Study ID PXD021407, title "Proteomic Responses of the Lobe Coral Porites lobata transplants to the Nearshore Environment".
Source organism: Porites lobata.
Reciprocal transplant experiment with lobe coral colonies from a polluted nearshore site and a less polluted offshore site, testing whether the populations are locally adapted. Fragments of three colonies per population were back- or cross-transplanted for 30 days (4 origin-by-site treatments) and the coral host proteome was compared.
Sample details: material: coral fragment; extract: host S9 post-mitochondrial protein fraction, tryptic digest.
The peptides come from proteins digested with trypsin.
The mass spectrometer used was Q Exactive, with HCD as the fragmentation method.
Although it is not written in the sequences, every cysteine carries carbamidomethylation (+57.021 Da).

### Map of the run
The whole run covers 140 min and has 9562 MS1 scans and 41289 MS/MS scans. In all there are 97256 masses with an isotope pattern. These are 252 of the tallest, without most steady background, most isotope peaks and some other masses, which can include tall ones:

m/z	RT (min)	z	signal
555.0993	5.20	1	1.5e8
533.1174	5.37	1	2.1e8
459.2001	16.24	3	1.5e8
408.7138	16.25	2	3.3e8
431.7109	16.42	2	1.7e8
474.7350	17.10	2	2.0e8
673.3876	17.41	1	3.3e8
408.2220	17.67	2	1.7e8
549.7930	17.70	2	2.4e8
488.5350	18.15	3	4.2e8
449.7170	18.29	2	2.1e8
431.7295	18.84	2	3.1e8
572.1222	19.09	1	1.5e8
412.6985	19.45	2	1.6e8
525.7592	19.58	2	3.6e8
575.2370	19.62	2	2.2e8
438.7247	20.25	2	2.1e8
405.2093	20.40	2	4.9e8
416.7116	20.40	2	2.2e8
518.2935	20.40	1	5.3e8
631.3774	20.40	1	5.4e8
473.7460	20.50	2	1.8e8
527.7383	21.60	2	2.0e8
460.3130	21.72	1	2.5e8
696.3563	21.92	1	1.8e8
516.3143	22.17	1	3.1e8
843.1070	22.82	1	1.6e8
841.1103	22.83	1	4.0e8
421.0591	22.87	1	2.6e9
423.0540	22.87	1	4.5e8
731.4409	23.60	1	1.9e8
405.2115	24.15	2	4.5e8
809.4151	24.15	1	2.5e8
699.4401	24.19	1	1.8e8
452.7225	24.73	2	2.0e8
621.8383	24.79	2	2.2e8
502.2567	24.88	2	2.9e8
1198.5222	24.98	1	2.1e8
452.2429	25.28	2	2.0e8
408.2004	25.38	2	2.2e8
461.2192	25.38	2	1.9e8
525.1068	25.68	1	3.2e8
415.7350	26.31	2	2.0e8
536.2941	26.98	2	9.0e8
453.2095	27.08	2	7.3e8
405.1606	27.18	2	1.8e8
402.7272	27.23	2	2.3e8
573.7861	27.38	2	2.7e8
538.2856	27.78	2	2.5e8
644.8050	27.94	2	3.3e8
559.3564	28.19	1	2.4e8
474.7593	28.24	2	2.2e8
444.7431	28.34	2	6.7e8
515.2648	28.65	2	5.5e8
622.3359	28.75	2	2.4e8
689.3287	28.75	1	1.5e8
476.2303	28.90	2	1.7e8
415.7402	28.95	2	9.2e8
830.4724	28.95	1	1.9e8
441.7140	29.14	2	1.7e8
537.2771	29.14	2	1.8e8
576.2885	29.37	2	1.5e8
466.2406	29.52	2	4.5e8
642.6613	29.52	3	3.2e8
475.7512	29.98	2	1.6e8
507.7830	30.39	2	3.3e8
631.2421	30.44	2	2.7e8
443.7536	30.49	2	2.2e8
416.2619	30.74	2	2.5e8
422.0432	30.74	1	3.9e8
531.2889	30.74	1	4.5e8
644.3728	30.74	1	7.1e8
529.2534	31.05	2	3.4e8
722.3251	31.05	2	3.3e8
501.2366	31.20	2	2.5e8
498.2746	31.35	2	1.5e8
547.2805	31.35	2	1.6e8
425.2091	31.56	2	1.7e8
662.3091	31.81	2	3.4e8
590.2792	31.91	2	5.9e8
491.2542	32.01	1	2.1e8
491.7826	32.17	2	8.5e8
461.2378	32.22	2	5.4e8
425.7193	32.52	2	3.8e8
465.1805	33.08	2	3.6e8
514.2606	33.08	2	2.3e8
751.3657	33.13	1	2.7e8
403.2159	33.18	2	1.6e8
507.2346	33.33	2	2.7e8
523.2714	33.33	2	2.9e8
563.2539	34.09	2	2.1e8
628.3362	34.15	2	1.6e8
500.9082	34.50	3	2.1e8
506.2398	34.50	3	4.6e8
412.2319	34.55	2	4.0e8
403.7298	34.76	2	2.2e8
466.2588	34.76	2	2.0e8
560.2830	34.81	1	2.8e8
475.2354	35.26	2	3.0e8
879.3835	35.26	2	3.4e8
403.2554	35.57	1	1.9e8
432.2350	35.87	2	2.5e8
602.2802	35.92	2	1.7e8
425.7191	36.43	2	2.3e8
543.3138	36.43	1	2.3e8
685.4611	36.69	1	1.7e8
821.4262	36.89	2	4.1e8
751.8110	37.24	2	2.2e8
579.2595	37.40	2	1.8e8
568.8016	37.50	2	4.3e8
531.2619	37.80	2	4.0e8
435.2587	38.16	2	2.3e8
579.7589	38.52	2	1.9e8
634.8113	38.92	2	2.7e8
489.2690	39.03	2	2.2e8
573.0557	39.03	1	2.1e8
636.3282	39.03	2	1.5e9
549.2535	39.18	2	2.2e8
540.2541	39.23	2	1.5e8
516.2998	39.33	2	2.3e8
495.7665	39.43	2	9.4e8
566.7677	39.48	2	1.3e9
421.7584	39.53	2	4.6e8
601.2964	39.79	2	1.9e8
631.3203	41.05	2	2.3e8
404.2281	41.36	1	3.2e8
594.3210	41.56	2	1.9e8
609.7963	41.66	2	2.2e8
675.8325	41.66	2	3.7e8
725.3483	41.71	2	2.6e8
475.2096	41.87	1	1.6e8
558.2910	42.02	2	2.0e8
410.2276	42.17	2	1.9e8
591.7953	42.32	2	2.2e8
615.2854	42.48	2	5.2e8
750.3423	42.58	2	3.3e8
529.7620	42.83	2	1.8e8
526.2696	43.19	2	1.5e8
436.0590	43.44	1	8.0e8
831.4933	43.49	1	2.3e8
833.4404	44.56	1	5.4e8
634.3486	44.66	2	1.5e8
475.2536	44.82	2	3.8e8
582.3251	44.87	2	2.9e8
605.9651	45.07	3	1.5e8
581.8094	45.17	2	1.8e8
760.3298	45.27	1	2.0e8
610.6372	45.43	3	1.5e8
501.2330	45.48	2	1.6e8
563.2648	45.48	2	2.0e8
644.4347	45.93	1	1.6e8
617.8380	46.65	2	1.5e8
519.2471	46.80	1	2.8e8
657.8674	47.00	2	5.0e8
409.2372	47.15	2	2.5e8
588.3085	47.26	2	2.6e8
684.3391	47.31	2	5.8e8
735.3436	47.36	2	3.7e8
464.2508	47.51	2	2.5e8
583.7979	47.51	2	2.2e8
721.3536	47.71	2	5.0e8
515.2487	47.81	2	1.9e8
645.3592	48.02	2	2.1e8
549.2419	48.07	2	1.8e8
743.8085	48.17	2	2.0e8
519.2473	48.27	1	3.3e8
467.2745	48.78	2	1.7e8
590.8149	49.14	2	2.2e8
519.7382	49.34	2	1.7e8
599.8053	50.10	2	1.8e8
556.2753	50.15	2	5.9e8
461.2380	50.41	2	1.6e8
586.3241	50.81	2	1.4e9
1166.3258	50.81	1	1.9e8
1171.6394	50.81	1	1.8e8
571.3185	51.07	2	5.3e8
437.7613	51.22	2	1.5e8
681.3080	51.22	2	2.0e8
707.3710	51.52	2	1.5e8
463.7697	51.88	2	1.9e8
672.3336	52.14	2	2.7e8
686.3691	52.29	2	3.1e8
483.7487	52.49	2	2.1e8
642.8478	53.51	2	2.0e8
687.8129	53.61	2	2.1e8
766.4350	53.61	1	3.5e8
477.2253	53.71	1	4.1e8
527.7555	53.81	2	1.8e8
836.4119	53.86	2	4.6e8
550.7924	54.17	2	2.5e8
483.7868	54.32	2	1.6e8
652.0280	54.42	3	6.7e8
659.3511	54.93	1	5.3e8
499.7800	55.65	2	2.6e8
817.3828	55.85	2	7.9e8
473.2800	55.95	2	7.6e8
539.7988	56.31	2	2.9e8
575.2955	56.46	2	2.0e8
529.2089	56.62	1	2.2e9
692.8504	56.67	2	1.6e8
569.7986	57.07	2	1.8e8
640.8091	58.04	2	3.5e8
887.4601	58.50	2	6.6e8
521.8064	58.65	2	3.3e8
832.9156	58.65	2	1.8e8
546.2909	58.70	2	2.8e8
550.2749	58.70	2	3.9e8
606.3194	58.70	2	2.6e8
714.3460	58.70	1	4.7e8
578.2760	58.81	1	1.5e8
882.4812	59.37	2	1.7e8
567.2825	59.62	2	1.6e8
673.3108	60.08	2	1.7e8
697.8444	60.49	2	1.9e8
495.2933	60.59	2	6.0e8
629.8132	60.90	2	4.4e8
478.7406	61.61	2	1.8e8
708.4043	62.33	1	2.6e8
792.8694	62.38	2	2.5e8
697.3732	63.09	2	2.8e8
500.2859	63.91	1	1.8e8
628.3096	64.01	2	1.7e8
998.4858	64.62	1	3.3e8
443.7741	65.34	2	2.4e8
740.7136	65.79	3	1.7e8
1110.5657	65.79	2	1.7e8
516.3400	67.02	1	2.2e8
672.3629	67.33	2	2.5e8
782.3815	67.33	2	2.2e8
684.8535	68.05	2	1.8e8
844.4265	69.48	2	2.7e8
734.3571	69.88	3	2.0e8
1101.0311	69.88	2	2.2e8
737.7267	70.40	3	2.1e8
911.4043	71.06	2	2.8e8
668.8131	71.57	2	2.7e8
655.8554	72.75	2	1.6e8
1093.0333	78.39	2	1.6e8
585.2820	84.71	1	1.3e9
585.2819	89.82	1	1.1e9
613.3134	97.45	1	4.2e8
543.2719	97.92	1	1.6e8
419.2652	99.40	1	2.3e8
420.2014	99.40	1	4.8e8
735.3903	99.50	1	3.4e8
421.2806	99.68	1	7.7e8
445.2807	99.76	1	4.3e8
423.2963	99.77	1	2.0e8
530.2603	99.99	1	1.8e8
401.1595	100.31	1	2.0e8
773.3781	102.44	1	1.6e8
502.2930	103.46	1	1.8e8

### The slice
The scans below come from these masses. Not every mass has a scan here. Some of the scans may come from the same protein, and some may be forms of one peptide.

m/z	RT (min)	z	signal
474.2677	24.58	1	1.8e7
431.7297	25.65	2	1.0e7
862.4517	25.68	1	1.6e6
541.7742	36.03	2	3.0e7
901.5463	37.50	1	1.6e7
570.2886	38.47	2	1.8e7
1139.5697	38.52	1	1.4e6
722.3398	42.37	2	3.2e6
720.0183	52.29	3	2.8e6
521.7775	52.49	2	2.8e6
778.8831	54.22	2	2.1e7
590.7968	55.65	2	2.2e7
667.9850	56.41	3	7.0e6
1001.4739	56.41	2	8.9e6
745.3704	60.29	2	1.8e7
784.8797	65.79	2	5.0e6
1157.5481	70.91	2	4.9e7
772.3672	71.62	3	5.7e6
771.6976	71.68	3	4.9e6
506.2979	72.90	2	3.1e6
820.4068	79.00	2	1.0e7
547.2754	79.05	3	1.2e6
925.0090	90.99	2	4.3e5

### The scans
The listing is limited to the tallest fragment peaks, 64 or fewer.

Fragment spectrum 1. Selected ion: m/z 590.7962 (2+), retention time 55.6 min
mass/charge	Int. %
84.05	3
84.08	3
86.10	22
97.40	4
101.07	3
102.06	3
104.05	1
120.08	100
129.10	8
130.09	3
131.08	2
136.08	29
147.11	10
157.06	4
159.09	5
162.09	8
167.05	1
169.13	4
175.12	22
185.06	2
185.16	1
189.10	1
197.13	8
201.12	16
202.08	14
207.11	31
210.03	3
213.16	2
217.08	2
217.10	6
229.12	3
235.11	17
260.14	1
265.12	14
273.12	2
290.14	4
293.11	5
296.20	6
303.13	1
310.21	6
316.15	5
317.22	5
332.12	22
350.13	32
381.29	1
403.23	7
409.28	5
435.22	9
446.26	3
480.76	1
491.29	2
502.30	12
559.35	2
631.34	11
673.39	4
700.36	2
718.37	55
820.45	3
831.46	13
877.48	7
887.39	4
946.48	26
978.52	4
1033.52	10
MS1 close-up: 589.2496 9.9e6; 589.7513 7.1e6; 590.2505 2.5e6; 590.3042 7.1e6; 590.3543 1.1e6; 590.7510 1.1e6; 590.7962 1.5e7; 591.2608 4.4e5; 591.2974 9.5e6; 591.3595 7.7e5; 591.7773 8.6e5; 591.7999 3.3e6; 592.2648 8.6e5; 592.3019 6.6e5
Hits:
- FSDISEVIDR: very high
From: Aldehyde dehydrogenase domain-containing protein (PLOB_00003961, A0ABN8Q9A4)
Peak labels: immonium E-H2O = 84.05 | immonium L/I = 86.10 | immonium E = 102.06 | immonium F = 120.08 | y(1) = 175.12 | internal VI-CO = 185.16 | internal IS = 201.12 | a(2) = 207.11 | internal VI = 213.16 | internal SE = 217.08 | b(2)-H2O = 217.10 | internal DI = 229.12 | b(2) = 235.11 | y(2)-NH3 = 273.12 | y(2) = 290.14 | internal SDI = 316.15 | b(3)-H2O = 332.12 | b(3) = 350.13 | y(3) = 403.23 | y(4) = 502.30 | y(5) = 631.34 | y(6)-H2O = 700.36 | y(6) = 718.37 | y(7) = 831.46 | y(8) = 946.48 | y(9) = 1033.52
Probable co-eluting peptide: SNTGFNLEGLK (2+), giving y(1) = 147.11 | b(2) = 202.08 | b(3) = 303.13 | y(3) = 317.22 | y(4) = 446.26 | y(5) = 559.35 | y(6) = 673.39 | y(7) = 820.45 | y(8) = 877.48 | y(9) = 978.52

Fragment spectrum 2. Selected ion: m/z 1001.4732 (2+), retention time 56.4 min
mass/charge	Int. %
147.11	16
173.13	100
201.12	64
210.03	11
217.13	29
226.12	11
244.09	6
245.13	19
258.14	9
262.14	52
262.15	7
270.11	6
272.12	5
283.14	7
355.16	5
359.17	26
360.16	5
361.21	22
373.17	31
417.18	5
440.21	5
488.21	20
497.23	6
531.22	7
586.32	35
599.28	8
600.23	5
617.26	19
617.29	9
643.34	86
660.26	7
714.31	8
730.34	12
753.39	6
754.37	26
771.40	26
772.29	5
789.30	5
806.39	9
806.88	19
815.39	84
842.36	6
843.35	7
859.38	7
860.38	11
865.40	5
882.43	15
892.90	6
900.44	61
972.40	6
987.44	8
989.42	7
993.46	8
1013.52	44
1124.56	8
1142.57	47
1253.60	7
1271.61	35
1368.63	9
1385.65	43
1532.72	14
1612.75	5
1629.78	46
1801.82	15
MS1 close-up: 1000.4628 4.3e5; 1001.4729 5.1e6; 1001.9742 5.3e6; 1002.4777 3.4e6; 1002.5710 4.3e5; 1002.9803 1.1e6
Hits:
- TVGDPFNEEIEQGPQVDK: very high
From: Aldehyde dehydrogenase domain-containing protein (PLOB_00003961, A0ABN8Q9A4)
Peak labels: y(1) = 147.11 | a(2) = 173.13 | b(2) = 201.12 | internal PF-CO = 217.13 | internal PQ = 226.12 | internal NE = 244.09 | internal PF = 245.13 | b(3) = 258.14 | y(2) = 262.14 | internal GDP = 270.11 | internal VGD = 272.12 | internal QGP = 283.14 | b(4)-H2O = 355.16 | internal PFN = 359.17 | internal DPF = 360.16 | y(3) = 361.21 | b(4) = 373.17 | internal GDPF = 417.18 | internal PQVD = 440.21 | internal PFNE = 488.21 | y(5) = 586.32 | b(6)-H2O = 599.28 | internal PFNEE = 617.26 | b(6) = 617.29 | y(6) = 643.34 | b(7)-NH3 = 714.31 | internal PFNEEI = 730.34 | y(7)-H2O = 753.39 | y(7)-NH3 = 754.37 | y(7) = 771.40 | y(14)-H2O(2+) = 806.39 | y(14)-NH3(2+) = 806.88 | y(14)(2+) = 815.39 | b(8)-H2O = 842.36 | b(8)-NH3 = 843.35 | b(8) = 860.38 | y(8)-H2O = 882.43 | y(16)-NH3(2+) = 892.90 | y(8) = 900.44 | b(9)-NH3 = 972.40 | b(9) = 989.42 | y(9) = 1013.52 | y(10)-H2O = 1124.56 | y(10) = 1142.57 | y(11)-H2O = 1253.60 | y(11) = 1271.61 | y(12)-NH3 = 1368.63 | y(12) = 1385.65 | y(13) = 1532.72 | y(14)-NH3 = 1612.75 | y(14) = 1629.78 | y(16) = 1801.82

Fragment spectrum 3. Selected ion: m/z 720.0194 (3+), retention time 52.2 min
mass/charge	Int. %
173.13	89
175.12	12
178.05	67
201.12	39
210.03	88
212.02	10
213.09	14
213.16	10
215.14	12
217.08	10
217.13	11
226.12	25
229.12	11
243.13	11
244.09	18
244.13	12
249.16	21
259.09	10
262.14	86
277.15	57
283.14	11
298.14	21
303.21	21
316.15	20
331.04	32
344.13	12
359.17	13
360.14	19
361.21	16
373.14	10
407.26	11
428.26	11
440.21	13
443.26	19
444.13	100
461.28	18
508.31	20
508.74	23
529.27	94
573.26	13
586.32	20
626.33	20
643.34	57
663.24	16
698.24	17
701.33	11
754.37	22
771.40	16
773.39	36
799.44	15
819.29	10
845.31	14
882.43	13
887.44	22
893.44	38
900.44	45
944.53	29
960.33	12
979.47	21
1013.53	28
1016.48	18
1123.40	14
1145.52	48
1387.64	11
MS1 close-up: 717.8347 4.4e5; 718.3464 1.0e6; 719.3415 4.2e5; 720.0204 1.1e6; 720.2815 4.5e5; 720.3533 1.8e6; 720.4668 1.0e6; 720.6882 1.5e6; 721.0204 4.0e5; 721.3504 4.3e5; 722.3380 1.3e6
Relative to scan 2, the neutral mass is about 156.10 Da heavier. Recurring here: scan 2's y(2), y(3), y(5), y(6), y(7), y(8) and y(9). Moved by the same mass: scan 2's b(4) to 529.27 (b(5) here), b(6) to 773.39 (b(7) here), b(8) to 1016.48 (b(9) here), b(9) to 1145.52 (b(10) here).
Hits:
- RTVGDPFNEEIEQGPQVDK: very high
From: Aldehyde dehydrogenase domain-containing protein (PLOB_00003961, A0ABN8Q9A4)
Peak labels: y(2)-H2O = 244.13 | y(2) = 262.14 | internal QGP = 283.14 | internal PFN = 359.17 | y(3) = 361.21 | internal NEE = 373.14 | b(9)(2+) = 508.74 | b(5) = 529.27 | b(10)(2+) = 573.26 | y(5) = 586.32 | b(6) = 626.33 | y(6) = 643.34 | y(7)-NH3 = 754.37 | y(7) = 771.40 | b(7) = 773.39 | y(8)-H2O = 882.43 | b(8) = 887.44 | y(8) = 900.44 | y(9) = 1013.53 | b(9) = 1016.48 | b(10) = 1145.52 | b(12) = 1387.64

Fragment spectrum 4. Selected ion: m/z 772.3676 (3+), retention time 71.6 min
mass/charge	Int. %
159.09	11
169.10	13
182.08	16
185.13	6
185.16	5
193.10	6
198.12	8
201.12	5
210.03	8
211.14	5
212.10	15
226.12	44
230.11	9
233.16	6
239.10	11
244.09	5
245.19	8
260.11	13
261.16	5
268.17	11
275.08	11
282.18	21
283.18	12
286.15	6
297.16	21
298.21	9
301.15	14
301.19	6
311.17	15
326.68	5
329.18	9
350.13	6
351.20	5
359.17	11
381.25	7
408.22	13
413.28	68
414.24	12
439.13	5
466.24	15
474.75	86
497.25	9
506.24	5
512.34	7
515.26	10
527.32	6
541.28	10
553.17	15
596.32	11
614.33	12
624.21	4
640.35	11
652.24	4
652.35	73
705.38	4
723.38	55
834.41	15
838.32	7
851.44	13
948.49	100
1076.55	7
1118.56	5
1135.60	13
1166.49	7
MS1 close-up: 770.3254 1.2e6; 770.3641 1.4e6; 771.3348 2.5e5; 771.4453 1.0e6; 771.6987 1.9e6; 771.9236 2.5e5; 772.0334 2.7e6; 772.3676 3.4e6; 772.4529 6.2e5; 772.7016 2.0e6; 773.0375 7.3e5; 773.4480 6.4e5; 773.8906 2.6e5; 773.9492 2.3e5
Hits:
- AGTVWVNCYDAGAPQAPFGGFK selected as M+2: very high
From: Aldehyde dehydrogenase domain-containing protein (PLOB_00003961, A0ABN8Q9A4)
Peak labels: immonium W = 159.09 | internal AP = 169.10 | internal PQ-CO = 198.12 | internal TV = 201.12 | b(3)-H2O = 212.10 | internal PQ = 226.12 | b(3) = 230.11 | internal DAG = 244.09 | internal NC = 275.08 | internal VW = 286.15 | internal APQ = 297.16 | a(4) = 301.19 | b(4)-H2O = 311.17 | y(6)(2+) = 326.68 | b(4) = 329.18 | internal YDA = 350.13 | y(3) = 351.20 | internal PFGG = 359.17 | y(4) = 408.22 | internal CYD = 439.13 | y(9)-NH3(2+) = 466.24 | y(9)(2+) = 474.75 | b(5)-H2O = 497.25 | internal PFGGF = 506.24 | b(5) = 515.26 | internal PQAPF = 541.28 | internal NCYD = 553.17 | b(6)-H2O = 596.32 | b(6) = 614.33 | y(6) = 652.35 | y(7) = 723.38 | y(8)-NH3 = 834.41 | y(8) = 851.44 | y(9) = 948.49 | y(11) = 1076.55 | b(10) = 1166.49

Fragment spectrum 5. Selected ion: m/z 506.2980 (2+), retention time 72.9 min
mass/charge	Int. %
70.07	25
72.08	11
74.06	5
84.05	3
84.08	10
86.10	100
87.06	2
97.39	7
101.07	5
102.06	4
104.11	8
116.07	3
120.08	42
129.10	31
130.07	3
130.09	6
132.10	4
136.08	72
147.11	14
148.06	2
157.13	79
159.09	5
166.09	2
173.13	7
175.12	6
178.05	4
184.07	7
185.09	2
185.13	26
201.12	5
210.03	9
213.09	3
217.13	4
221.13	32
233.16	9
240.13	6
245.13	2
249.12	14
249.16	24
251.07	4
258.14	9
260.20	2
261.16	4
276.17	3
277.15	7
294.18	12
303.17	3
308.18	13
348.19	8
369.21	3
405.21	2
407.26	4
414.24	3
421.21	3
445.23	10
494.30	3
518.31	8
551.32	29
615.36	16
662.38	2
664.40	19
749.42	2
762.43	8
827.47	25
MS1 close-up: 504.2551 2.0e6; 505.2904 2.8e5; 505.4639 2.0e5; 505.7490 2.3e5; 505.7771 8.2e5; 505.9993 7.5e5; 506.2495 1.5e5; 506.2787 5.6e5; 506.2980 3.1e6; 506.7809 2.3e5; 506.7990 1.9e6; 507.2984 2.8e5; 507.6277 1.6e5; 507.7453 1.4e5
Hits:
- ALYIGSLFK: very high
From: Aldehyde dehydrogenase domain-containing protein (PLOB_00003961, A0ABN8Q9A4)
Peak labels: immonium K-NH3 = 84.08 | immonium L/I = 86.10 | immonium F = 120.08 | y(1)-H2O = 129.10 | y(1)-NH3 = 130.09 | immonium Y = 136.08 | y(1) = 147.11 | a(2) = 157.13 | internal SL-CO = 173.13 | b(2) = 185.13 | internal SL = 201.12 | internal LF-CO = 233.16 | internal IGS-H2O = 240.13 | internal IGS = 258.14 | internal LF = 261.16 | y(2)-H2O = 276.17 | y(2)-NH3 = 277.15 | y(2) = 294.18 | b(3) = 348.19 | internal GSLF = 405.21 | y(3) = 407.26 | y(7)(2+) = 414.24 | internal YIGS = 421.21 | y(4) = 494.30 | y(5) = 551.32 | y(6) = 664.40 | y(7) = 827.47

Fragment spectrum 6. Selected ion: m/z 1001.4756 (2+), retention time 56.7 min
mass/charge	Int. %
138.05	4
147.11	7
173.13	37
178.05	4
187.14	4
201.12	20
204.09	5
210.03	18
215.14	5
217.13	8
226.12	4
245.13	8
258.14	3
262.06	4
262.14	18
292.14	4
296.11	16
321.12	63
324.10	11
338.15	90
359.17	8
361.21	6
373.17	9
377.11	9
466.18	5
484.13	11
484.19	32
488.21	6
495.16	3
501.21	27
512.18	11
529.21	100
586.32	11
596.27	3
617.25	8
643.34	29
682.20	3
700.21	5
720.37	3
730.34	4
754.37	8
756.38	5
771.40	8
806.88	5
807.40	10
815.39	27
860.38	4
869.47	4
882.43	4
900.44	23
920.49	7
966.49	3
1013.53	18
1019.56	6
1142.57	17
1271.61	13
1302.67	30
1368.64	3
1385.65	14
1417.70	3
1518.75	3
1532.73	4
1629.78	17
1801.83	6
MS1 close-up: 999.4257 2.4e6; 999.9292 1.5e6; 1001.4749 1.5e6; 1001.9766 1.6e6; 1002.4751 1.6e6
The same precursor as scan 2 and at about the same time. Shared peaks include scan 2's y(9), y(10), y(11), y(12), y(13), y(14), y(14)(2+) and y(16).
Hits:
- TVGDPFNEEIEQGPQVDK: very high
From: Aldehyde dehydrogenase domain-containing protein (PLOB_00003961, A0ABN8Q9A4)
Peak labels: y(1) = 147.11 | a(2) = 173.13 | b(2) = 201.12 | b(3) = 258.14 | y(2) = 262.14 | internal PFN = 359.17 | y(3) = 361.21 | b(4) = 373.17 | internal PFNE = 488.21 | y(5) = 586.32 | internal PFNEE = 617.25 | y(6) = 643.34 | internal PFNEEI = 730.34 | y(7)-NH3 = 754.37 | y(7) = 771.40 | y(14)-NH3(2+) = 806.88 | y(14)(2+) = 815.39 | b(8) = 860.38 | y(8)-H2O = 882.43 | y(8) = 900.44 | y(9) = 1013.53 | y(10) = 1142.57 | y(11) = 1271.61 | y(12)-NH3 = 1368.64 | y(12) = 1385.65 | y(13) = 1532.73 | y(14) = 1629.78 | y(16) = 1801.83

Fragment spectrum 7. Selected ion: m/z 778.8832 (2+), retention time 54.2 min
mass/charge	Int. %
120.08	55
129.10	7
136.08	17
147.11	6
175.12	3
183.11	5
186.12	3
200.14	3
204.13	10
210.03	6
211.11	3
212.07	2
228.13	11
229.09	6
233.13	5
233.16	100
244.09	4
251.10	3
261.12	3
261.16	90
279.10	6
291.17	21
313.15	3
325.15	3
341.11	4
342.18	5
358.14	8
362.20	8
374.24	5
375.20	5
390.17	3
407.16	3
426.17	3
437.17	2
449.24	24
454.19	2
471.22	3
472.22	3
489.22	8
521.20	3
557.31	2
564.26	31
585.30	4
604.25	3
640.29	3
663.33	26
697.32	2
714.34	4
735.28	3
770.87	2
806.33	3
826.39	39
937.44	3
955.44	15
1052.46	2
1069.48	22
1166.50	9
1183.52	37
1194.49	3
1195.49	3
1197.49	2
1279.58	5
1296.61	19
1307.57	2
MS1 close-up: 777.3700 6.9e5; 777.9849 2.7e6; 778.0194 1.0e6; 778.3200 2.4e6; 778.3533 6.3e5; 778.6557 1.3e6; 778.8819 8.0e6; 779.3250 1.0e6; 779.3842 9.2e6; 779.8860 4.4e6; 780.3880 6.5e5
Hits:
- LFINNEYVDSASGK: very high
From: Aldehyde dehydrogenase domain-containing protein (PLOB_00003961, A0ABN8Q9A4)
Peak labels: immonium F = 120.08 | y(1)-H2O = 129.10 | immonium Y = 136.08 | y(1) = 147.11 | y(2)-H2O = 186.12 | internal IN-CO = 200.14 | y(2) = 204.13 | internal IN = 228.13 | internal NN = 229.09 | a(2) = 233.16 | internal NE = 244.09 | b(2) = 261.16 | y(3) = 291.17 | internal INN = 342.18 | internal NNE = 358.14 | y(4) = 362.20 | b(3) = 374.24 | internal FIN = 375.20 | internal NEY = 407.16 | y(5) = 449.24 | internal INNE = 471.22 | internal NNEY = 521.20 | y(6) = 564.26 | b(5)-NH3 = 585.30 | y(12)-NH3(2+) = 640.29 | y(7) = 663.33 | b(6)-NH3 = 714.34 | y(8) = 826.39 | y(9) = 955.44 | y(10)-NH3 = 1052.46 | y(10) = 1069.48 | y(11)-NH3 = 1166.50 | y(11) = 1183.52 | y(12)-NH3 = 1279.58 | y(12) = 1296.61

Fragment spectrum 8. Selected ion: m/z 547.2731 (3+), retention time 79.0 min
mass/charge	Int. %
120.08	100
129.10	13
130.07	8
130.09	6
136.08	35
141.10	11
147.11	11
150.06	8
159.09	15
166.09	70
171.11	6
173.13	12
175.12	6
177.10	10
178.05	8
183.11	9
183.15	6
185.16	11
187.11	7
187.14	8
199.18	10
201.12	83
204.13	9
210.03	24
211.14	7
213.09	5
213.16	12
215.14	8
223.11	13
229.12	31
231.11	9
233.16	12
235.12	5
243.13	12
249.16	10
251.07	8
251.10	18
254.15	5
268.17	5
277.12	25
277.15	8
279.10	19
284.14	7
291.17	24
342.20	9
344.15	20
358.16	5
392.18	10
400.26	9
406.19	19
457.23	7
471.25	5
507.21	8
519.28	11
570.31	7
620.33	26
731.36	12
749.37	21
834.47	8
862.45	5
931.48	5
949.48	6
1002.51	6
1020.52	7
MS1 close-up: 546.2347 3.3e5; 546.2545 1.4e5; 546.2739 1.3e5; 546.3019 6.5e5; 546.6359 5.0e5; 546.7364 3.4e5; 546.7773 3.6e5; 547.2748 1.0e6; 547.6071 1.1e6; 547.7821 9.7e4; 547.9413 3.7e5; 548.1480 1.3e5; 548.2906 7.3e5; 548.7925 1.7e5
Hits:
- DLDYLASLETLDSGK: very high
From: Aldehyde dehydrogenase domain-containing protein (PLOB_00003961, A0ABN8Q9A4)
Peak labels: y(1)-H2O = 129.10 | y(1)-NH3 = 130.09 | immonium Y = 136.08 | y(1) = 147.11 | y(2)-NH3 = 187.11 | a(2) = 201.12 | y(2) = 204.13 | b(2) = 229.12 | y(3) = 291.17 | b(3) = 344.15 | internal LDY = 392.18 | y(4) = 406.19 | b(4) = 507.21 | y(5) = 519.28 | y(6) = 620.33 | y(7)-H2O = 731.36 | y(7) = 749.37 | y(8) = 862.45 | y(9)-H2O = 931.48 | y(9) = 949.48 | y(10)-H2O = 1002.51 | y(10) = 1020.52

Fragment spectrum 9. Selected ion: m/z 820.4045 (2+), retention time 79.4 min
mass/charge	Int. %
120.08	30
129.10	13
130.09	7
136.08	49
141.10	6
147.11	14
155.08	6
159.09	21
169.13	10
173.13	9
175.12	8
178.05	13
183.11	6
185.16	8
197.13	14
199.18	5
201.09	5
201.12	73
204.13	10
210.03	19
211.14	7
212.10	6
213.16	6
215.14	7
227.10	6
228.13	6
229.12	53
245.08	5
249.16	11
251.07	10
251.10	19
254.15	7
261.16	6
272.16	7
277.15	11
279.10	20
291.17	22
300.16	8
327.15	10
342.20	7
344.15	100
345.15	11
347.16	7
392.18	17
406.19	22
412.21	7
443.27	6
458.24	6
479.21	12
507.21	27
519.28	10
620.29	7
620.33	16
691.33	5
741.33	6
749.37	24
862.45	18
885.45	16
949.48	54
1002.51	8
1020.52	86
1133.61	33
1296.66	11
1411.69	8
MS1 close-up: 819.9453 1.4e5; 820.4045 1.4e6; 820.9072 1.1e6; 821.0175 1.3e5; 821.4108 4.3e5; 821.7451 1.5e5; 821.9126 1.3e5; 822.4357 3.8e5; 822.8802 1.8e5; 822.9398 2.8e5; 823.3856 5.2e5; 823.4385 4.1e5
Same neutral mass as scan 8, at another charge and at about the same time. Recurring here: that scan's y(2), y(3), y(4), y(5), y(7), y(8), y(9) and y(10).
Hits:
- DLDYLASLETLDSGK: very high
From: Aldehyde dehydrogenase domain-containing protein (PLOB_00003961, A0ABN8Q9A4)
Peak labels: y(1)-H2O = 129.10 | y(1)-NH3 = 130.09 | immonium Y = 136.08 | y(1) = 147.11 | internal TL-H2O = 197.13 | a(2) = 201.12 | y(2) = 204.13 | internal TL = 215.14 | b(2) = 229.12 | internal YL-CO = 249.16 | internal DY-CO = 251.10 | internal LAS-H2O = 254.15 | internal LAS = 272.16 | internal YL = 277.15 | internal DY = 279.10 | y(3) = 291.17 | b(3) = 344.15 | internal LDY = 392.18 | y(4) = 406.19 | a(4) = 479.21 | b(4) = 507.21 | y(5) = 519.28 | b(5) = 620.29 | b(6) = 691.33 | y(7) = 749.37 | y(8) = 862.45 | y(9) = 949.48 | y(10)-H2O = 1002.51 | y(10) = 1020.52 | y(11) = 1133.61 | y(12) = 1296.66 | y(13) = 1411.69

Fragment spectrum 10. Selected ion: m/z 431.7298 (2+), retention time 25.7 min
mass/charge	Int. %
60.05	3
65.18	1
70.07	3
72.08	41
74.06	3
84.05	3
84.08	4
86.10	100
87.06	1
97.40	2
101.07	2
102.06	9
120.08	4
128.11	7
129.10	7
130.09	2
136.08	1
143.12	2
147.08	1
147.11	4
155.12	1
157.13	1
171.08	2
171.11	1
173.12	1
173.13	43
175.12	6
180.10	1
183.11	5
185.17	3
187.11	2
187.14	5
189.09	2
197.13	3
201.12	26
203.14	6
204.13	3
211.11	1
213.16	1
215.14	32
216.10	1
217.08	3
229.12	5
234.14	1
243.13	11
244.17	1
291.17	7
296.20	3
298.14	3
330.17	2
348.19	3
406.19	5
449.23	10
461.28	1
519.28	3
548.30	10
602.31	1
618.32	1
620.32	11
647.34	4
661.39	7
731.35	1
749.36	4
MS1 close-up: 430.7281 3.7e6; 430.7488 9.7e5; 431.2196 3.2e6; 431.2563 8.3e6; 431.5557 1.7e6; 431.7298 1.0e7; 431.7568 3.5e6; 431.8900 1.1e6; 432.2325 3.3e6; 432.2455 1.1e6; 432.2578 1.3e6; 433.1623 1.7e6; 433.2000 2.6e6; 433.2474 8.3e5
Relative to scan 9, this peptide measures about 777.35 Da lighter. Recurring here: that scan's y(1), y(2), y(3), y(4), y(5) and y(7).
Hits:
- LETLDSGK: very high
From: Aldehyde dehydrogenase domain-containing protein (PLOB_00003961, A0ABN8Q9A4)
Peak labels: immonium S = 60.05 | immonium T = 74.06 | immonium E-H2O = 84.05 | immonium K-NH3 = 84.08 | immonium L/I = 86.10 | immonium E = 102.06 | y(1)-H2O = 129.10 | y(1)-NH3 = 130.09 | y(1) = 147.11 | y(2)-NH3 = 187.11 | internal LD-CO = 201.12 | y(2) = 204.13 | a(2) = 215.14 | internal LD = 229.12 | b(2) = 243.13 | y(3) = 291.17 | internal TLD = 330.17 | y(4) = 406.19 | y(5) = 519.28 | y(6)-H2O = 602.31 | y(6) = 620.32 | y(7)-H2O = 731.35 | y(7) = 749.36

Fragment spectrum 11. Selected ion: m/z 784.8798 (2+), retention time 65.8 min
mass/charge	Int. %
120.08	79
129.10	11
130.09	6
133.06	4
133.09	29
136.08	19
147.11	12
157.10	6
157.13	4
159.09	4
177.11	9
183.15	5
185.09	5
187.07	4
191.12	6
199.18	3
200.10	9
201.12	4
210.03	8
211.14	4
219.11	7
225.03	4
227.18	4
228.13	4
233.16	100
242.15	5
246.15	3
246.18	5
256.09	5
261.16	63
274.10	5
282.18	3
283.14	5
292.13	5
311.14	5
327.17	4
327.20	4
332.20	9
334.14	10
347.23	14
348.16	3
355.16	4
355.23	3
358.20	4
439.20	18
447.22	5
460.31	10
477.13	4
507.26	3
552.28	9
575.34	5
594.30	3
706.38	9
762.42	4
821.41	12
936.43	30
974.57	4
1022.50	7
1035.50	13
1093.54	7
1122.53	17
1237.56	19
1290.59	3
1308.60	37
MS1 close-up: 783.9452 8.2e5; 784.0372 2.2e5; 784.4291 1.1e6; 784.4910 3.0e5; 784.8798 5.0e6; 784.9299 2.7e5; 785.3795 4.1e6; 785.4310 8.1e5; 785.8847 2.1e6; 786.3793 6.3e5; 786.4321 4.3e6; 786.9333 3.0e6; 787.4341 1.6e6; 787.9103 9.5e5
Hits:
- LFADSVDDMDLTVK: very high
From: Aldehyde dehydrogenase domain-containing protein (PLOB_00003961, A0ABN8Q9A4)
Peak labels: immonium F = 120.08 | y(1)-H2O = 129.10 | y(1)-NH3 = 130.09 | y(1) = 147.11 | internal AD = 187.07 | internal FA-CO = 191.12 | internal TV = 201.12 | internal FA = 219.11 | a(2) = 233.16 | y(2) = 246.18 | internal ADS-H2O = 256.09 | b(2) = 261.16 | internal ADS = 274.10 | b(3) = 332.20 | internal FAD = 334.14 | y(3) = 347.23 | b(4) = 447.22 | y(4) = 460.31 | internal DDMD = 477.13 | y(5) = 575.34 | y(6) = 706.38 | y(7) = 821.41 | y(8) = 936.43 | y(9) = 1035.50 | y(10) = 1122.53 | y(11) = 1237.56 | y(12)-H2O = 1290.59 | y(12) = 1308.60
Probable co-eluting peptide: SPYEAMEVIQSGMK (2+), giving b(2) = 185.09 | b(3) = 348.16 | y(7) = 762.42 | y(9) = 1022.50 | y(10) = 1093.54

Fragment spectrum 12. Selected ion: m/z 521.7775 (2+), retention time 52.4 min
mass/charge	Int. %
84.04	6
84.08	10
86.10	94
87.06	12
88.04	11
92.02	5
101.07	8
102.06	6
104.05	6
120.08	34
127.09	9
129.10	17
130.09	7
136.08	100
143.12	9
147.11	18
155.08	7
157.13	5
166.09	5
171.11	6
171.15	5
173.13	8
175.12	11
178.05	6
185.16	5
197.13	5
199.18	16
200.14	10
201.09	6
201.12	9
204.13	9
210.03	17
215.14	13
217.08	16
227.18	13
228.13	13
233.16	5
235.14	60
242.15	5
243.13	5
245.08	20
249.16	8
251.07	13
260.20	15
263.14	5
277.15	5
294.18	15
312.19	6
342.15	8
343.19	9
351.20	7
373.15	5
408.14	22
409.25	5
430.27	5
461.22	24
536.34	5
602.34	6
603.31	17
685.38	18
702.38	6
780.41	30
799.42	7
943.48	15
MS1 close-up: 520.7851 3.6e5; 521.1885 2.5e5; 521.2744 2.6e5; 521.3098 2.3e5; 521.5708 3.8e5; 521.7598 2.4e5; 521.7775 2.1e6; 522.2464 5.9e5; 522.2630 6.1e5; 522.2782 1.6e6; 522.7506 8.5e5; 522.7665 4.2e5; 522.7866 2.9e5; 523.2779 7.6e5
Hits:
- VYDEYLLK: very high
From: STAS domain-containing protein (PLOB_00032824, A0ABN8NYL6)
Peak labels: immonium E-H2O = 84.04 | immonium K-NH3 = 84.08 | immonium L/I = 86.10 | immonium D = 88.04 | immonium E = 102.06 | y(1)-H2O = 129.10 | y(1)-NH3 = 130.09 | immonium Y = 136.08 | y(1) = 147.11 | a(2) = 235.14 | y(2) = 260.20 | b(2) = 263.14 | internal YDE = 408.14 | y(4) = 536.34 | y(6) = 780.41 | y(7) = 943.48

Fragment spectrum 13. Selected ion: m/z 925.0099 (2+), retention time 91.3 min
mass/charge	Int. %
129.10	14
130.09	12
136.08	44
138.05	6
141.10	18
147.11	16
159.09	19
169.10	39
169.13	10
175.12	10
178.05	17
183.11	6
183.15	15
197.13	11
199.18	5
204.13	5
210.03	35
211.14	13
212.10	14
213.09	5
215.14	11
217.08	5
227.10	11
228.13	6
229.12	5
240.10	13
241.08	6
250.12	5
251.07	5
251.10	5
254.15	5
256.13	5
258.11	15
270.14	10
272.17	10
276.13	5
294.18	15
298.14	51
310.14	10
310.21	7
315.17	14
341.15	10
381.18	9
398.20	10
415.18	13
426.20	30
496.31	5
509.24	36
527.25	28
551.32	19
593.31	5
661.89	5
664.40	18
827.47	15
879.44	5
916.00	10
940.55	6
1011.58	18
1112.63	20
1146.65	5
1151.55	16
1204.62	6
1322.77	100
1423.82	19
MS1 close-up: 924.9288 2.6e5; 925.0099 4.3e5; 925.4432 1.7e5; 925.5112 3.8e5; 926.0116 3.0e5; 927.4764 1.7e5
Compared with scan 5, this peptide measures about 837.42 Da heavier. Recurring here: that scan's y(1), y(2), y(5), y(6) and y(7).
Hits:
- PAEQTPLTALYIGSLFK: very high
From: Aldehyde dehydrogenase domain-containing protein (PLOB_00003961, A0ABN8Q9A4)
Peak labels: y(1)-H2O = 129.10 | y(1)-NH3 = 130.09 | immonium Y = 136.08 | a(2) = 141.10 | y(1) = 147.11 | b(2) = 169.10 | internal PL-CO = 183.15 | internal LT-H2O = 197.13 | internal PL = 211.14 | internal LT = 215.14 | internal EQ-H2O = 240.10 | internal EQ = 258.11 | a(3) = 270.14 | y(2) = 294.18 | b(3) = 298.14 | a(4) = 398.20 | b(4) = 426.20 | internal PLTAL = 496.31 | b(5)-H2O = 509.24 | b(5) = 527.25 | y(5) = 551.32 | y(12)(2+) = 661.89 | y(6) = 664.40 | y(7) = 827.47 | prec-H2O(2+) = 916.00 | y(8) = 940.55 | y(9) = 1011.58 | y(10) = 1112.63 | y(12) = 1322.77 | y(13) = 1423.82

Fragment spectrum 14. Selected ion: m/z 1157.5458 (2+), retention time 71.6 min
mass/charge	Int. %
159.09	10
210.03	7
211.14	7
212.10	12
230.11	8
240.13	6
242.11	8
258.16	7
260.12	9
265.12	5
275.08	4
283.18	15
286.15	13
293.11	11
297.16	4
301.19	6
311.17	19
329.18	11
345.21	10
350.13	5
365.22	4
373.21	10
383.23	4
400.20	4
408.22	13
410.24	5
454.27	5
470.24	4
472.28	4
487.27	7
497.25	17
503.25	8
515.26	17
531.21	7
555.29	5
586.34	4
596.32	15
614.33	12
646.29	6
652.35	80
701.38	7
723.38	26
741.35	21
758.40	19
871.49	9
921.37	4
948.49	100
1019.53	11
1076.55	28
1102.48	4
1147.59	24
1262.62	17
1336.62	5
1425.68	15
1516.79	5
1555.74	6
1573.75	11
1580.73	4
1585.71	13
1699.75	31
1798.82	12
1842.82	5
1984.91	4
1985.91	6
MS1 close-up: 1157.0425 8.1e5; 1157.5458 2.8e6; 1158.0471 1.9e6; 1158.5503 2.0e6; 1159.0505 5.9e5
Hits:
- AGTVWVNCYDAGAPQAPFGGFK selected as M+1: very high
From: Aldehyde dehydrogenase domain-containing protein (PLOB_00003961, A0ABN8Q9A4)
Peak labels: immonium W = 159.09 | b(3)-H2O = 212.10 | b(3) = 230.11 | internal VW-CO = 258.16 | internal NC = 275.08 | internal VW = 286.15 | internal APQ = 297.16 | a(4) = 301.19 | b(4)-H2O = 311.17 | b(4) = 329.18 | internal YDA = 350.13 | internal WVN = 400.20 | y(4) = 408.22 | a(5) = 487.27 | b(5)-H2O = 497.25 | b(5) = 515.26 | y(5) = 555.29 | a(6) = 586.34 | b(6)-H2O = 596.32 | b(6) = 614.33 | y(6) = 652.35 | y(7) = 723.38 | y(9) = 948.49 | y(10) = 1019.53 | y(11) = 1076.55 | y(12) = 1147.59 | y(13) = 1262.62 | y(14) = 1425.68 | y(15) = 1585.71 | y(16) = 1699.75 | y(17) = 1798.82 | y(18) = 1984.91 | y(18) 13C = 1985.91

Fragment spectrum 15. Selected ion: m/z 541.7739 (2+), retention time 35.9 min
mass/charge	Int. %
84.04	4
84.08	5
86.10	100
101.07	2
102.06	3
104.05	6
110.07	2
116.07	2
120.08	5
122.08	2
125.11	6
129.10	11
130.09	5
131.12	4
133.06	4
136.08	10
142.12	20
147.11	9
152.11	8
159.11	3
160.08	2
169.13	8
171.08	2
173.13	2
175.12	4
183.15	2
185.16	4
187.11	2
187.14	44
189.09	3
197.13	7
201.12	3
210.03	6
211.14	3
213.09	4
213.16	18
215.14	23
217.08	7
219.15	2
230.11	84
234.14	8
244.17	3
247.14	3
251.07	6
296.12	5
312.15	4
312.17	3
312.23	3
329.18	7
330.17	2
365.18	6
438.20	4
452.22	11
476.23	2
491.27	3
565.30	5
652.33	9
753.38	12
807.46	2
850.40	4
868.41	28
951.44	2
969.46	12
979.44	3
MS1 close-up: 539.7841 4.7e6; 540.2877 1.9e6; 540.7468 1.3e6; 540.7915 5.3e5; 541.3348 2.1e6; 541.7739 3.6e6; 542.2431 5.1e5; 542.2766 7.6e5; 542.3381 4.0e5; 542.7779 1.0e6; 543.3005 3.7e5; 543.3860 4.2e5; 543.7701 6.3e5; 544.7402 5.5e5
Hits: not identified

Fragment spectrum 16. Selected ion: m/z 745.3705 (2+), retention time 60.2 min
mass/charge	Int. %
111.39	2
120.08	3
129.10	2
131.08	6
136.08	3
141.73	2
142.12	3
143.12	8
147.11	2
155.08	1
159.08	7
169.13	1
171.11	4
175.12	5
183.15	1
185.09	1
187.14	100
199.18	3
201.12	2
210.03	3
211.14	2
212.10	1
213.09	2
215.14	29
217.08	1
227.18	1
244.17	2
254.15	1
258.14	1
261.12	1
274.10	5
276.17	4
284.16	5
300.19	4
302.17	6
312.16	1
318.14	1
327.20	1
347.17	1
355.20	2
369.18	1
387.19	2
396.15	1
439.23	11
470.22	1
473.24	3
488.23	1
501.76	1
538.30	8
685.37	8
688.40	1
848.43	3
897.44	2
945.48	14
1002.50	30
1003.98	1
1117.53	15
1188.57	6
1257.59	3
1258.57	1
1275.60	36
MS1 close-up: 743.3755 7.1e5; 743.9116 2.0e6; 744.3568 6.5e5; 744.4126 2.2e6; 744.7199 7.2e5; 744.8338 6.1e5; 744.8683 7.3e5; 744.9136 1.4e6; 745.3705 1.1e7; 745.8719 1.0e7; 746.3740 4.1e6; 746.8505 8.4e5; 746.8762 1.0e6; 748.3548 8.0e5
Hits:
- TISADGPYFVYTR: very high
From: Aldehyde dehydrogenase domain-containing protein (PLOB_00003961, A0ABN8Q9A4)
Peak labels: immonium F = 120.08 | internal SA-CO = 131.08 | immonium Y = 136.08 | internal GP = 155.08 | internal SA = 159.08 | y(1) = 175.12 | a(2) = 187.14 | internal IS = 201.12 | b(2) = 215.14 | internal PY = 261.12 | internal SAD = 274.10 | y(2) = 276.17 | b(3)-H2O = 284.16 | b(3) = 302.17 | internal GPY = 318.14 | b(4)-H2O = 355.20 | internal ISAD = 387.19 | y(3) = 439.23 | b(5)-H2O = 470.22 | y(7)(2+) = 473.24 | b(5) = 488.23 | y(8)(2+) = 501.76 | y(4) = 538.30 | y(5) = 685.37 | y(6) = 848.43 | y(7) = 945.48 | y(8) = 1002.50 | y(9) = 1117.53 | y(10) = 1188.57 | y(11)-H2O = 1257.59 | y(11)-NH3 = 1258.57 | y(11) = 1275.60

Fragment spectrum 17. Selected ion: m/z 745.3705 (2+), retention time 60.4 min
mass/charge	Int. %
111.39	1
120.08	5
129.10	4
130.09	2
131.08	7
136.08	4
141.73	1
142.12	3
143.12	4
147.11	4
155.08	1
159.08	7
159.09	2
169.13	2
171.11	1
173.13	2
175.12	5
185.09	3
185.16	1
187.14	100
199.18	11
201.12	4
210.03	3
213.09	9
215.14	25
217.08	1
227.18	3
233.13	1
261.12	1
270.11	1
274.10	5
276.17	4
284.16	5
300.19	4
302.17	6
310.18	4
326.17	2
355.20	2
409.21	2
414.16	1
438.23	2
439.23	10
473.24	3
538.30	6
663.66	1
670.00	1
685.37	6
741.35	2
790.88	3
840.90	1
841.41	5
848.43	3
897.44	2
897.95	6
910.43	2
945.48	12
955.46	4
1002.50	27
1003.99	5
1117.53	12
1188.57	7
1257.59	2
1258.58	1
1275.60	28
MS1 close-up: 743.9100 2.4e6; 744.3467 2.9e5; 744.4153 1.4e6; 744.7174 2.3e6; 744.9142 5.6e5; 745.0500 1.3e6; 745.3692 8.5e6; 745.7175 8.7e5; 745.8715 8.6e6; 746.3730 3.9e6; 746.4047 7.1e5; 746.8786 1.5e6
The same precursor as scan 16 and at about the same time. Shared peaks include scan 16's y(5), y(6), y(7), y(7)(2+), y(8), y(9), y(10) and y(11).
Hits:
- TISADGPYFVYTR: very high
From: Aldehyde dehydrogenase domain-containing protein (PLOB_00003961, A0ABN8Q9A4)
Peak labels: immonium F = 120.08 | internal SA-CO = 131.08 | immonium Y = 136.08 | internal GP = 155.08 | internal SA = 159.08 | internal IS-CO = 173.13 | y(1) = 175.12 | a(2) = 187.14 | internal IS = 201.12 | b(2) = 215.14 | internal PY-CO = 233.13 | internal PY = 261.12 | internal DGP = 270.11 | internal SAD = 274.10 | y(2) = 276.17 | b(3)-H2O = 284.16 | b(3) = 302.17 | b(4)-H2O = 355.20 | y(3) = 439.23 | y(7)(2+) = 473.24 | y(4) = 538.30 | y(5) = 685.37 | y(6) = 848.43 | y(7) = 945.48 | y(8) = 1002.50 | y(9) = 1117.53 | y(10) = 1188.57 | y(11)-H2O = 1257.59 | y(11)-NH3 = 1258.58 | y(11) = 1275.60

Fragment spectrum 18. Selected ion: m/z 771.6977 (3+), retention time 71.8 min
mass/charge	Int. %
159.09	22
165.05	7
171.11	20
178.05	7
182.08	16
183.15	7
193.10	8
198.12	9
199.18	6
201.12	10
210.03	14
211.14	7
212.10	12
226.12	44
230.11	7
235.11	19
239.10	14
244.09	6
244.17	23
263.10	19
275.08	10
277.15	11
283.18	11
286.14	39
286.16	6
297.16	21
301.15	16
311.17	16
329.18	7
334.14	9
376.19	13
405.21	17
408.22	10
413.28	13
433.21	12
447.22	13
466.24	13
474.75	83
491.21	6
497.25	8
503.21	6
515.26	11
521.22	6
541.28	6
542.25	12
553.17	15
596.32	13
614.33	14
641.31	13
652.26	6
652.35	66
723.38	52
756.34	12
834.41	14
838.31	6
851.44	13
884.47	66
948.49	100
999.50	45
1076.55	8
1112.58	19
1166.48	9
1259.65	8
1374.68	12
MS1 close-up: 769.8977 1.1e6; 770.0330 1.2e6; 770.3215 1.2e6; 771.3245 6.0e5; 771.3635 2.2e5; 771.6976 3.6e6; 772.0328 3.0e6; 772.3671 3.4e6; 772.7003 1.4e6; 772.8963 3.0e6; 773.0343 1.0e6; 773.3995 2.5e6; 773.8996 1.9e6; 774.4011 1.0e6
Hits:
- AGTVWVNCYDAGAPQAPFGGFK: very high
From: Aldehyde dehydrogenase domain-containing protein (PLOB_00003961, A0ABN8Q9A4)
Peak labels: immonium W = 159.09 | internal PQ-CO = 198.12 | internal TV = 201.12 | b(3)-H2O = 212.10 | internal PQ = 226.12 | b(3) = 230.11 | internal DAG = 244.09 | internal NC = 275.08 | y(2)-NH3 = 277.15 | internal VW = 286.16 | internal APQ = 297.16 | b(4)-H2O = 311.17 | b(4) = 329.18 | y(4) = 408.22 | y(9)-NH3(2+) = 466.24 | y(9)(2+) = 474.75 | b(5)-H2O = 497.25 | b(5) = 515.26 | internal PQAPF = 541.28 | internal NCYD = 553.17 | b(6)-H2O = 596.32 | b(6) = 614.33 | y(6) = 652.35 | y(7) = 723.38 | y(8)-NH3 = 834.41 | y(8) = 851.44 | y(9) = 948.49 | y(11) = 1076.55 | b(10) = 1166.48

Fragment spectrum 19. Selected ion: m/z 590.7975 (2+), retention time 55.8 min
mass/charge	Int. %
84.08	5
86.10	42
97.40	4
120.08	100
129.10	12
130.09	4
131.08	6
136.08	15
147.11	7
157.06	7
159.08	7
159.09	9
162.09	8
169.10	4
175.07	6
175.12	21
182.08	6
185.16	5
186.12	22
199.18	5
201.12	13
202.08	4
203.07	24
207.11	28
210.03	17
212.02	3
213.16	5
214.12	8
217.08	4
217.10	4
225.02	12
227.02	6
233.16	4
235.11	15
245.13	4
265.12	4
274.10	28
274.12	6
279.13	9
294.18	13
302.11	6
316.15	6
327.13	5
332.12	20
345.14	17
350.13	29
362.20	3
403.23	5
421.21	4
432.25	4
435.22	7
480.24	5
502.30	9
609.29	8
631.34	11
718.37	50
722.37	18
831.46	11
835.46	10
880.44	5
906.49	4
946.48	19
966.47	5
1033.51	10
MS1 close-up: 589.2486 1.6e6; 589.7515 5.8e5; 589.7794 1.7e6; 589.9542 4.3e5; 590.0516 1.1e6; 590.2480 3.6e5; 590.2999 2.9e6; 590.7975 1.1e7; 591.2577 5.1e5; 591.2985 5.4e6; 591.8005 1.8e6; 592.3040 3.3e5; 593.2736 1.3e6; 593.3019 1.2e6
Same precursor as scan 1 and at about the same time. Recurring here: that scan's y(1), y(3), y(4), y(5), y(6), y(7), y(8) and y(9).
Hits:
- FSDISEVIDR: very high
From: Aldehyde dehydrogenase domain-containing protein (PLOB_00003961, A0ABN8Q9A4)
Peak labels: immonium L/I = 86.10 | immonium F = 120.08 | internal SD-CO = 175.07 | y(1) = 175.12 | internal VI-CO = 185.16 | internal IS = 201.12 | internal SD = 203.07 | a(2) = 207.11 | internal VI = 213.16 | internal SE = 217.08 | b(2)-H2O = 217.10 | b(2) = 235.11 | internal SDI = 316.15 | b(3)-H2O = 332.12 | b(3) = 350.13 | y(3) = 403.23 | y(4) = 502.30 | y(5) = 631.34 | y(6) = 718.37 | y(7) = 831.46 | y(8) = 946.48 | y(9) = 1033.51

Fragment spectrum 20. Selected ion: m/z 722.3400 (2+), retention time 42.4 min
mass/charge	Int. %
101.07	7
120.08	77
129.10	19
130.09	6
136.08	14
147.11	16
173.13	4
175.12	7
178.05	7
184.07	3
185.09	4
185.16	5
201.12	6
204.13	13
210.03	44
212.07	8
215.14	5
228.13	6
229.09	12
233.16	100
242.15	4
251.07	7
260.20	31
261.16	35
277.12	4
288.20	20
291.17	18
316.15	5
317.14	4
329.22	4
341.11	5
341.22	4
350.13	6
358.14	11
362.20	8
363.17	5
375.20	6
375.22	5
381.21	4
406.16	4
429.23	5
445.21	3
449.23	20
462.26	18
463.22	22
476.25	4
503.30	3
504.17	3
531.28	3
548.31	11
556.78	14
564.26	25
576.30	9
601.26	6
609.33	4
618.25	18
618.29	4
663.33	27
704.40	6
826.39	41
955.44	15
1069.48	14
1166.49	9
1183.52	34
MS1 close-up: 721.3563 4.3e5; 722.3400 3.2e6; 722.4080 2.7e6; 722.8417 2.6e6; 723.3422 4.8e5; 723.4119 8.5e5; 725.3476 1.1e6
Compared with scan 7, the neutral mass is about 113.09 Da lighter. Shared peaks include that scan's y(4), y(5), y(6), y(7), y(8), y(9), y(10) and y(11). Shifted by that mass: scan 7's b(3) to 261.16 (b(2) here).
Hits:
- FINNEYVDSASGK: very high
From: Aldehyde dehydrogenase domain-containing protein (PLOB_00003961, A0ABN8Q9A4)
Peak labels: immonium F = 120.08 | y(1)-H2O = 129.10 | y(1)-NH3 = 130.09 | immonium Y = 136.08 | y(1) = 147.11 | y(2) = 204.13 | internal IN = 228.13 | internal NN = 229.09 | a(2) = 233.16 | b(2) = 261.16 | y(3) = 291.17 | internal NNE = 358.14 | y(4) = 362.20 | b(3) = 375.20 | y(5) = 449.23 | y(6) = 564.26 | b(5)-NH3 = 601.26 | b(5) = 618.29 | y(7) = 663.33 | y(8) = 826.39 | y(9) = 955.44 | y(10) = 1069.48 | y(11)-NH3 = 1166.49 | y(11) = 1183.52

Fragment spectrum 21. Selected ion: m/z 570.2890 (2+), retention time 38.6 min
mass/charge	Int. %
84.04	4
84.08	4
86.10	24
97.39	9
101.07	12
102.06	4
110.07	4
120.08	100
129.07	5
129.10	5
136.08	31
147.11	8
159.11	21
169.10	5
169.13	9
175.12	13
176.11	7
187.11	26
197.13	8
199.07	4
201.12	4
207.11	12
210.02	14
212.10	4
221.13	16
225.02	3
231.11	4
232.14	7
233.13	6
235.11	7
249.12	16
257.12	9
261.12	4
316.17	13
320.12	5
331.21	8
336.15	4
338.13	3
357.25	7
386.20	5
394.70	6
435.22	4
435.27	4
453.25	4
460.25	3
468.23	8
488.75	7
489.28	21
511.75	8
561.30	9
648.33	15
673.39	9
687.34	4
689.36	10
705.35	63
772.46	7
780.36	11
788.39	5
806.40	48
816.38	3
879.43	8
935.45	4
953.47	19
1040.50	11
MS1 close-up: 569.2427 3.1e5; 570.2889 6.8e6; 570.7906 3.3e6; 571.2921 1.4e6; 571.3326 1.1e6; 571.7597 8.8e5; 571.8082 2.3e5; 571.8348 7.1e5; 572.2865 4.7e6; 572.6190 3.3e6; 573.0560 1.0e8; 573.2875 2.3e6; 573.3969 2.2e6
Hits:
- VSFTGSTEVGR: very high
From: Aldehyde dehydrogenase domain-containing protein (PLOB_00003961, A0ABN8Q9A4)
Peak labels: immonium E-H2O = 84.04 | immonium E = 102.06 | immonium F = 120.08 | a(2) = 159.11 | b(2)-H2O = 169.10 | y(1) = 175.12 | b(2) = 187.11 | internal SF-CO = 207.11 | internal FT-CO = 221.13 | internal FT-H2O = 231.11 | y(2) = 232.14 | internal SF = 235.11 | internal FT = 249.12 | b(3)-H2O = 316.17 | y(3) = 331.21 | internal SFT = 336.15 | y(8)-H2O(2+) = 394.70 | b(4) = 435.22 | y(4) = 460.25 | y(9)-H2O(2+) = 468.23 | y(10)-H2O(2+) = 511.75 | y(5) = 561.30 | y(6) = 648.33 | y(7)-H2O = 687.34 | y(7) = 705.35 | y(8)-H2O = 788.39 | y(8) = 806.40 | y(9)-H2O = 935.45 | y(9) = 953.47 | y(10) = 1040.50

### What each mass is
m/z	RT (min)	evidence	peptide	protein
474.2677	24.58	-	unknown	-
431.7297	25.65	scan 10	LETLDSGK	Aldehyde dehydrogenase domain-containing protein (A0ABN8Q9A4)
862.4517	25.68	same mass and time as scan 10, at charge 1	LETLDSGK	Aldehyde dehydrogenase domain-containing protein (A0ABN8Q9A4)
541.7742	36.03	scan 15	unknown	-
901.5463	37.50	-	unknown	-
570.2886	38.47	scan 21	VSFTGSTEVGR	Aldehyde dehydrogenase domain-containing protein (A0ABN8Q9A4)
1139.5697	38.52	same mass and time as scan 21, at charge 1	VSFTGSTEVGR	Aldehyde dehydrogenase domain-containing protein (A0ABN8Q9A4)
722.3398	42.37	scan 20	FINNEYVDSASGK	Aldehyde dehydrogenase domain-containing protein (A0ABN8Q9A4)
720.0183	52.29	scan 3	RTVGDPFNEEIEQGPQVDK	Aldehyde dehydrogenase domain-containing protein (A0ABN8Q9A4)
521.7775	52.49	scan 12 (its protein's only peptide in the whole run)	VYDEYLLK	STAS domain-containing protein (A0ABN8NYL6) (rests on one peptide)
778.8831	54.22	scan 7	LFINNEYVDSASGK	Aldehyde dehydrogenase domain-containing protein (A0ABN8Q9A4)
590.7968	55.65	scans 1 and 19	FSDISEVIDR	Aldehyde dehydrogenase domain-containing protein (A0ABN8Q9A4)
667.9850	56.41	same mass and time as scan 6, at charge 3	TVGDPFNEEIEQGPQVDK	Aldehyde dehydrogenase domain-containing protein (A0ABN8Q9A4)
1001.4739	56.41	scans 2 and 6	TVGDPFNEEIEQGPQVDK	Aldehyde dehydrogenase domain-containing protein (A0ABN8Q9A4)
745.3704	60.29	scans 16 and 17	TISADGPYFVYTR	Aldehyde dehydrogenase domain-containing protein (A0ABN8Q9A4)
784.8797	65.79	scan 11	LFADSVDDMDLTVK	Aldehyde dehydrogenase domain-containing protein (A0ABN8Q9A4)
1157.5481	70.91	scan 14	AGTVWVNCYDAGAPQAPFGGFK selected as M+1	Aldehyde dehydrogenase domain-containing protein (A0ABN8Q9A4)
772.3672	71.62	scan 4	AGTVWVNCYDAGAPQAPFGGFK selected as M+2	Aldehyde dehydrogenase domain-containing protein (A0ABN8Q9A4)
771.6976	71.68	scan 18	AGTVWVNCYDAGAPQAPFGGFK	Aldehyde dehydrogenase domain-containing protein (A0ABN8Q9A4)
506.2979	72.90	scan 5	ALYIGSLFK	Aldehyde dehydrogenase domain-containing protein (A0ABN8Q9A4)
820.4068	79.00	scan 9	DLDYLASLETLDSGK	Aldehyde dehydrogenase domain-containing protein (A0ABN8Q9A4)
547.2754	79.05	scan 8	DLDYLASLETLDSGK	Aldehyde dehydrogenase domain-containing protein (A0ABN8Q9A4)
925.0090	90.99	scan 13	PAEQTPLTALYIGSLFK	Aldehyde dehydrogenase domain-containing protein (A0ABN8Q9A4)

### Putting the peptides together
- Scans 1, 2, 3, 4, 5, 6, 7, 8, 9, 10, 11, 13, 14, 16, 17, 18, 19, 20 and 21: 13 peptides of Aldehyde dehydrogenase domain-containing protein (PLOB_00003961, A0ABN8Q9A4). These scans cover residues 4-17, 80-108, 124-136, 174-190, 222-232, 310-328, 391-400 and 429-450 of its 478 residues.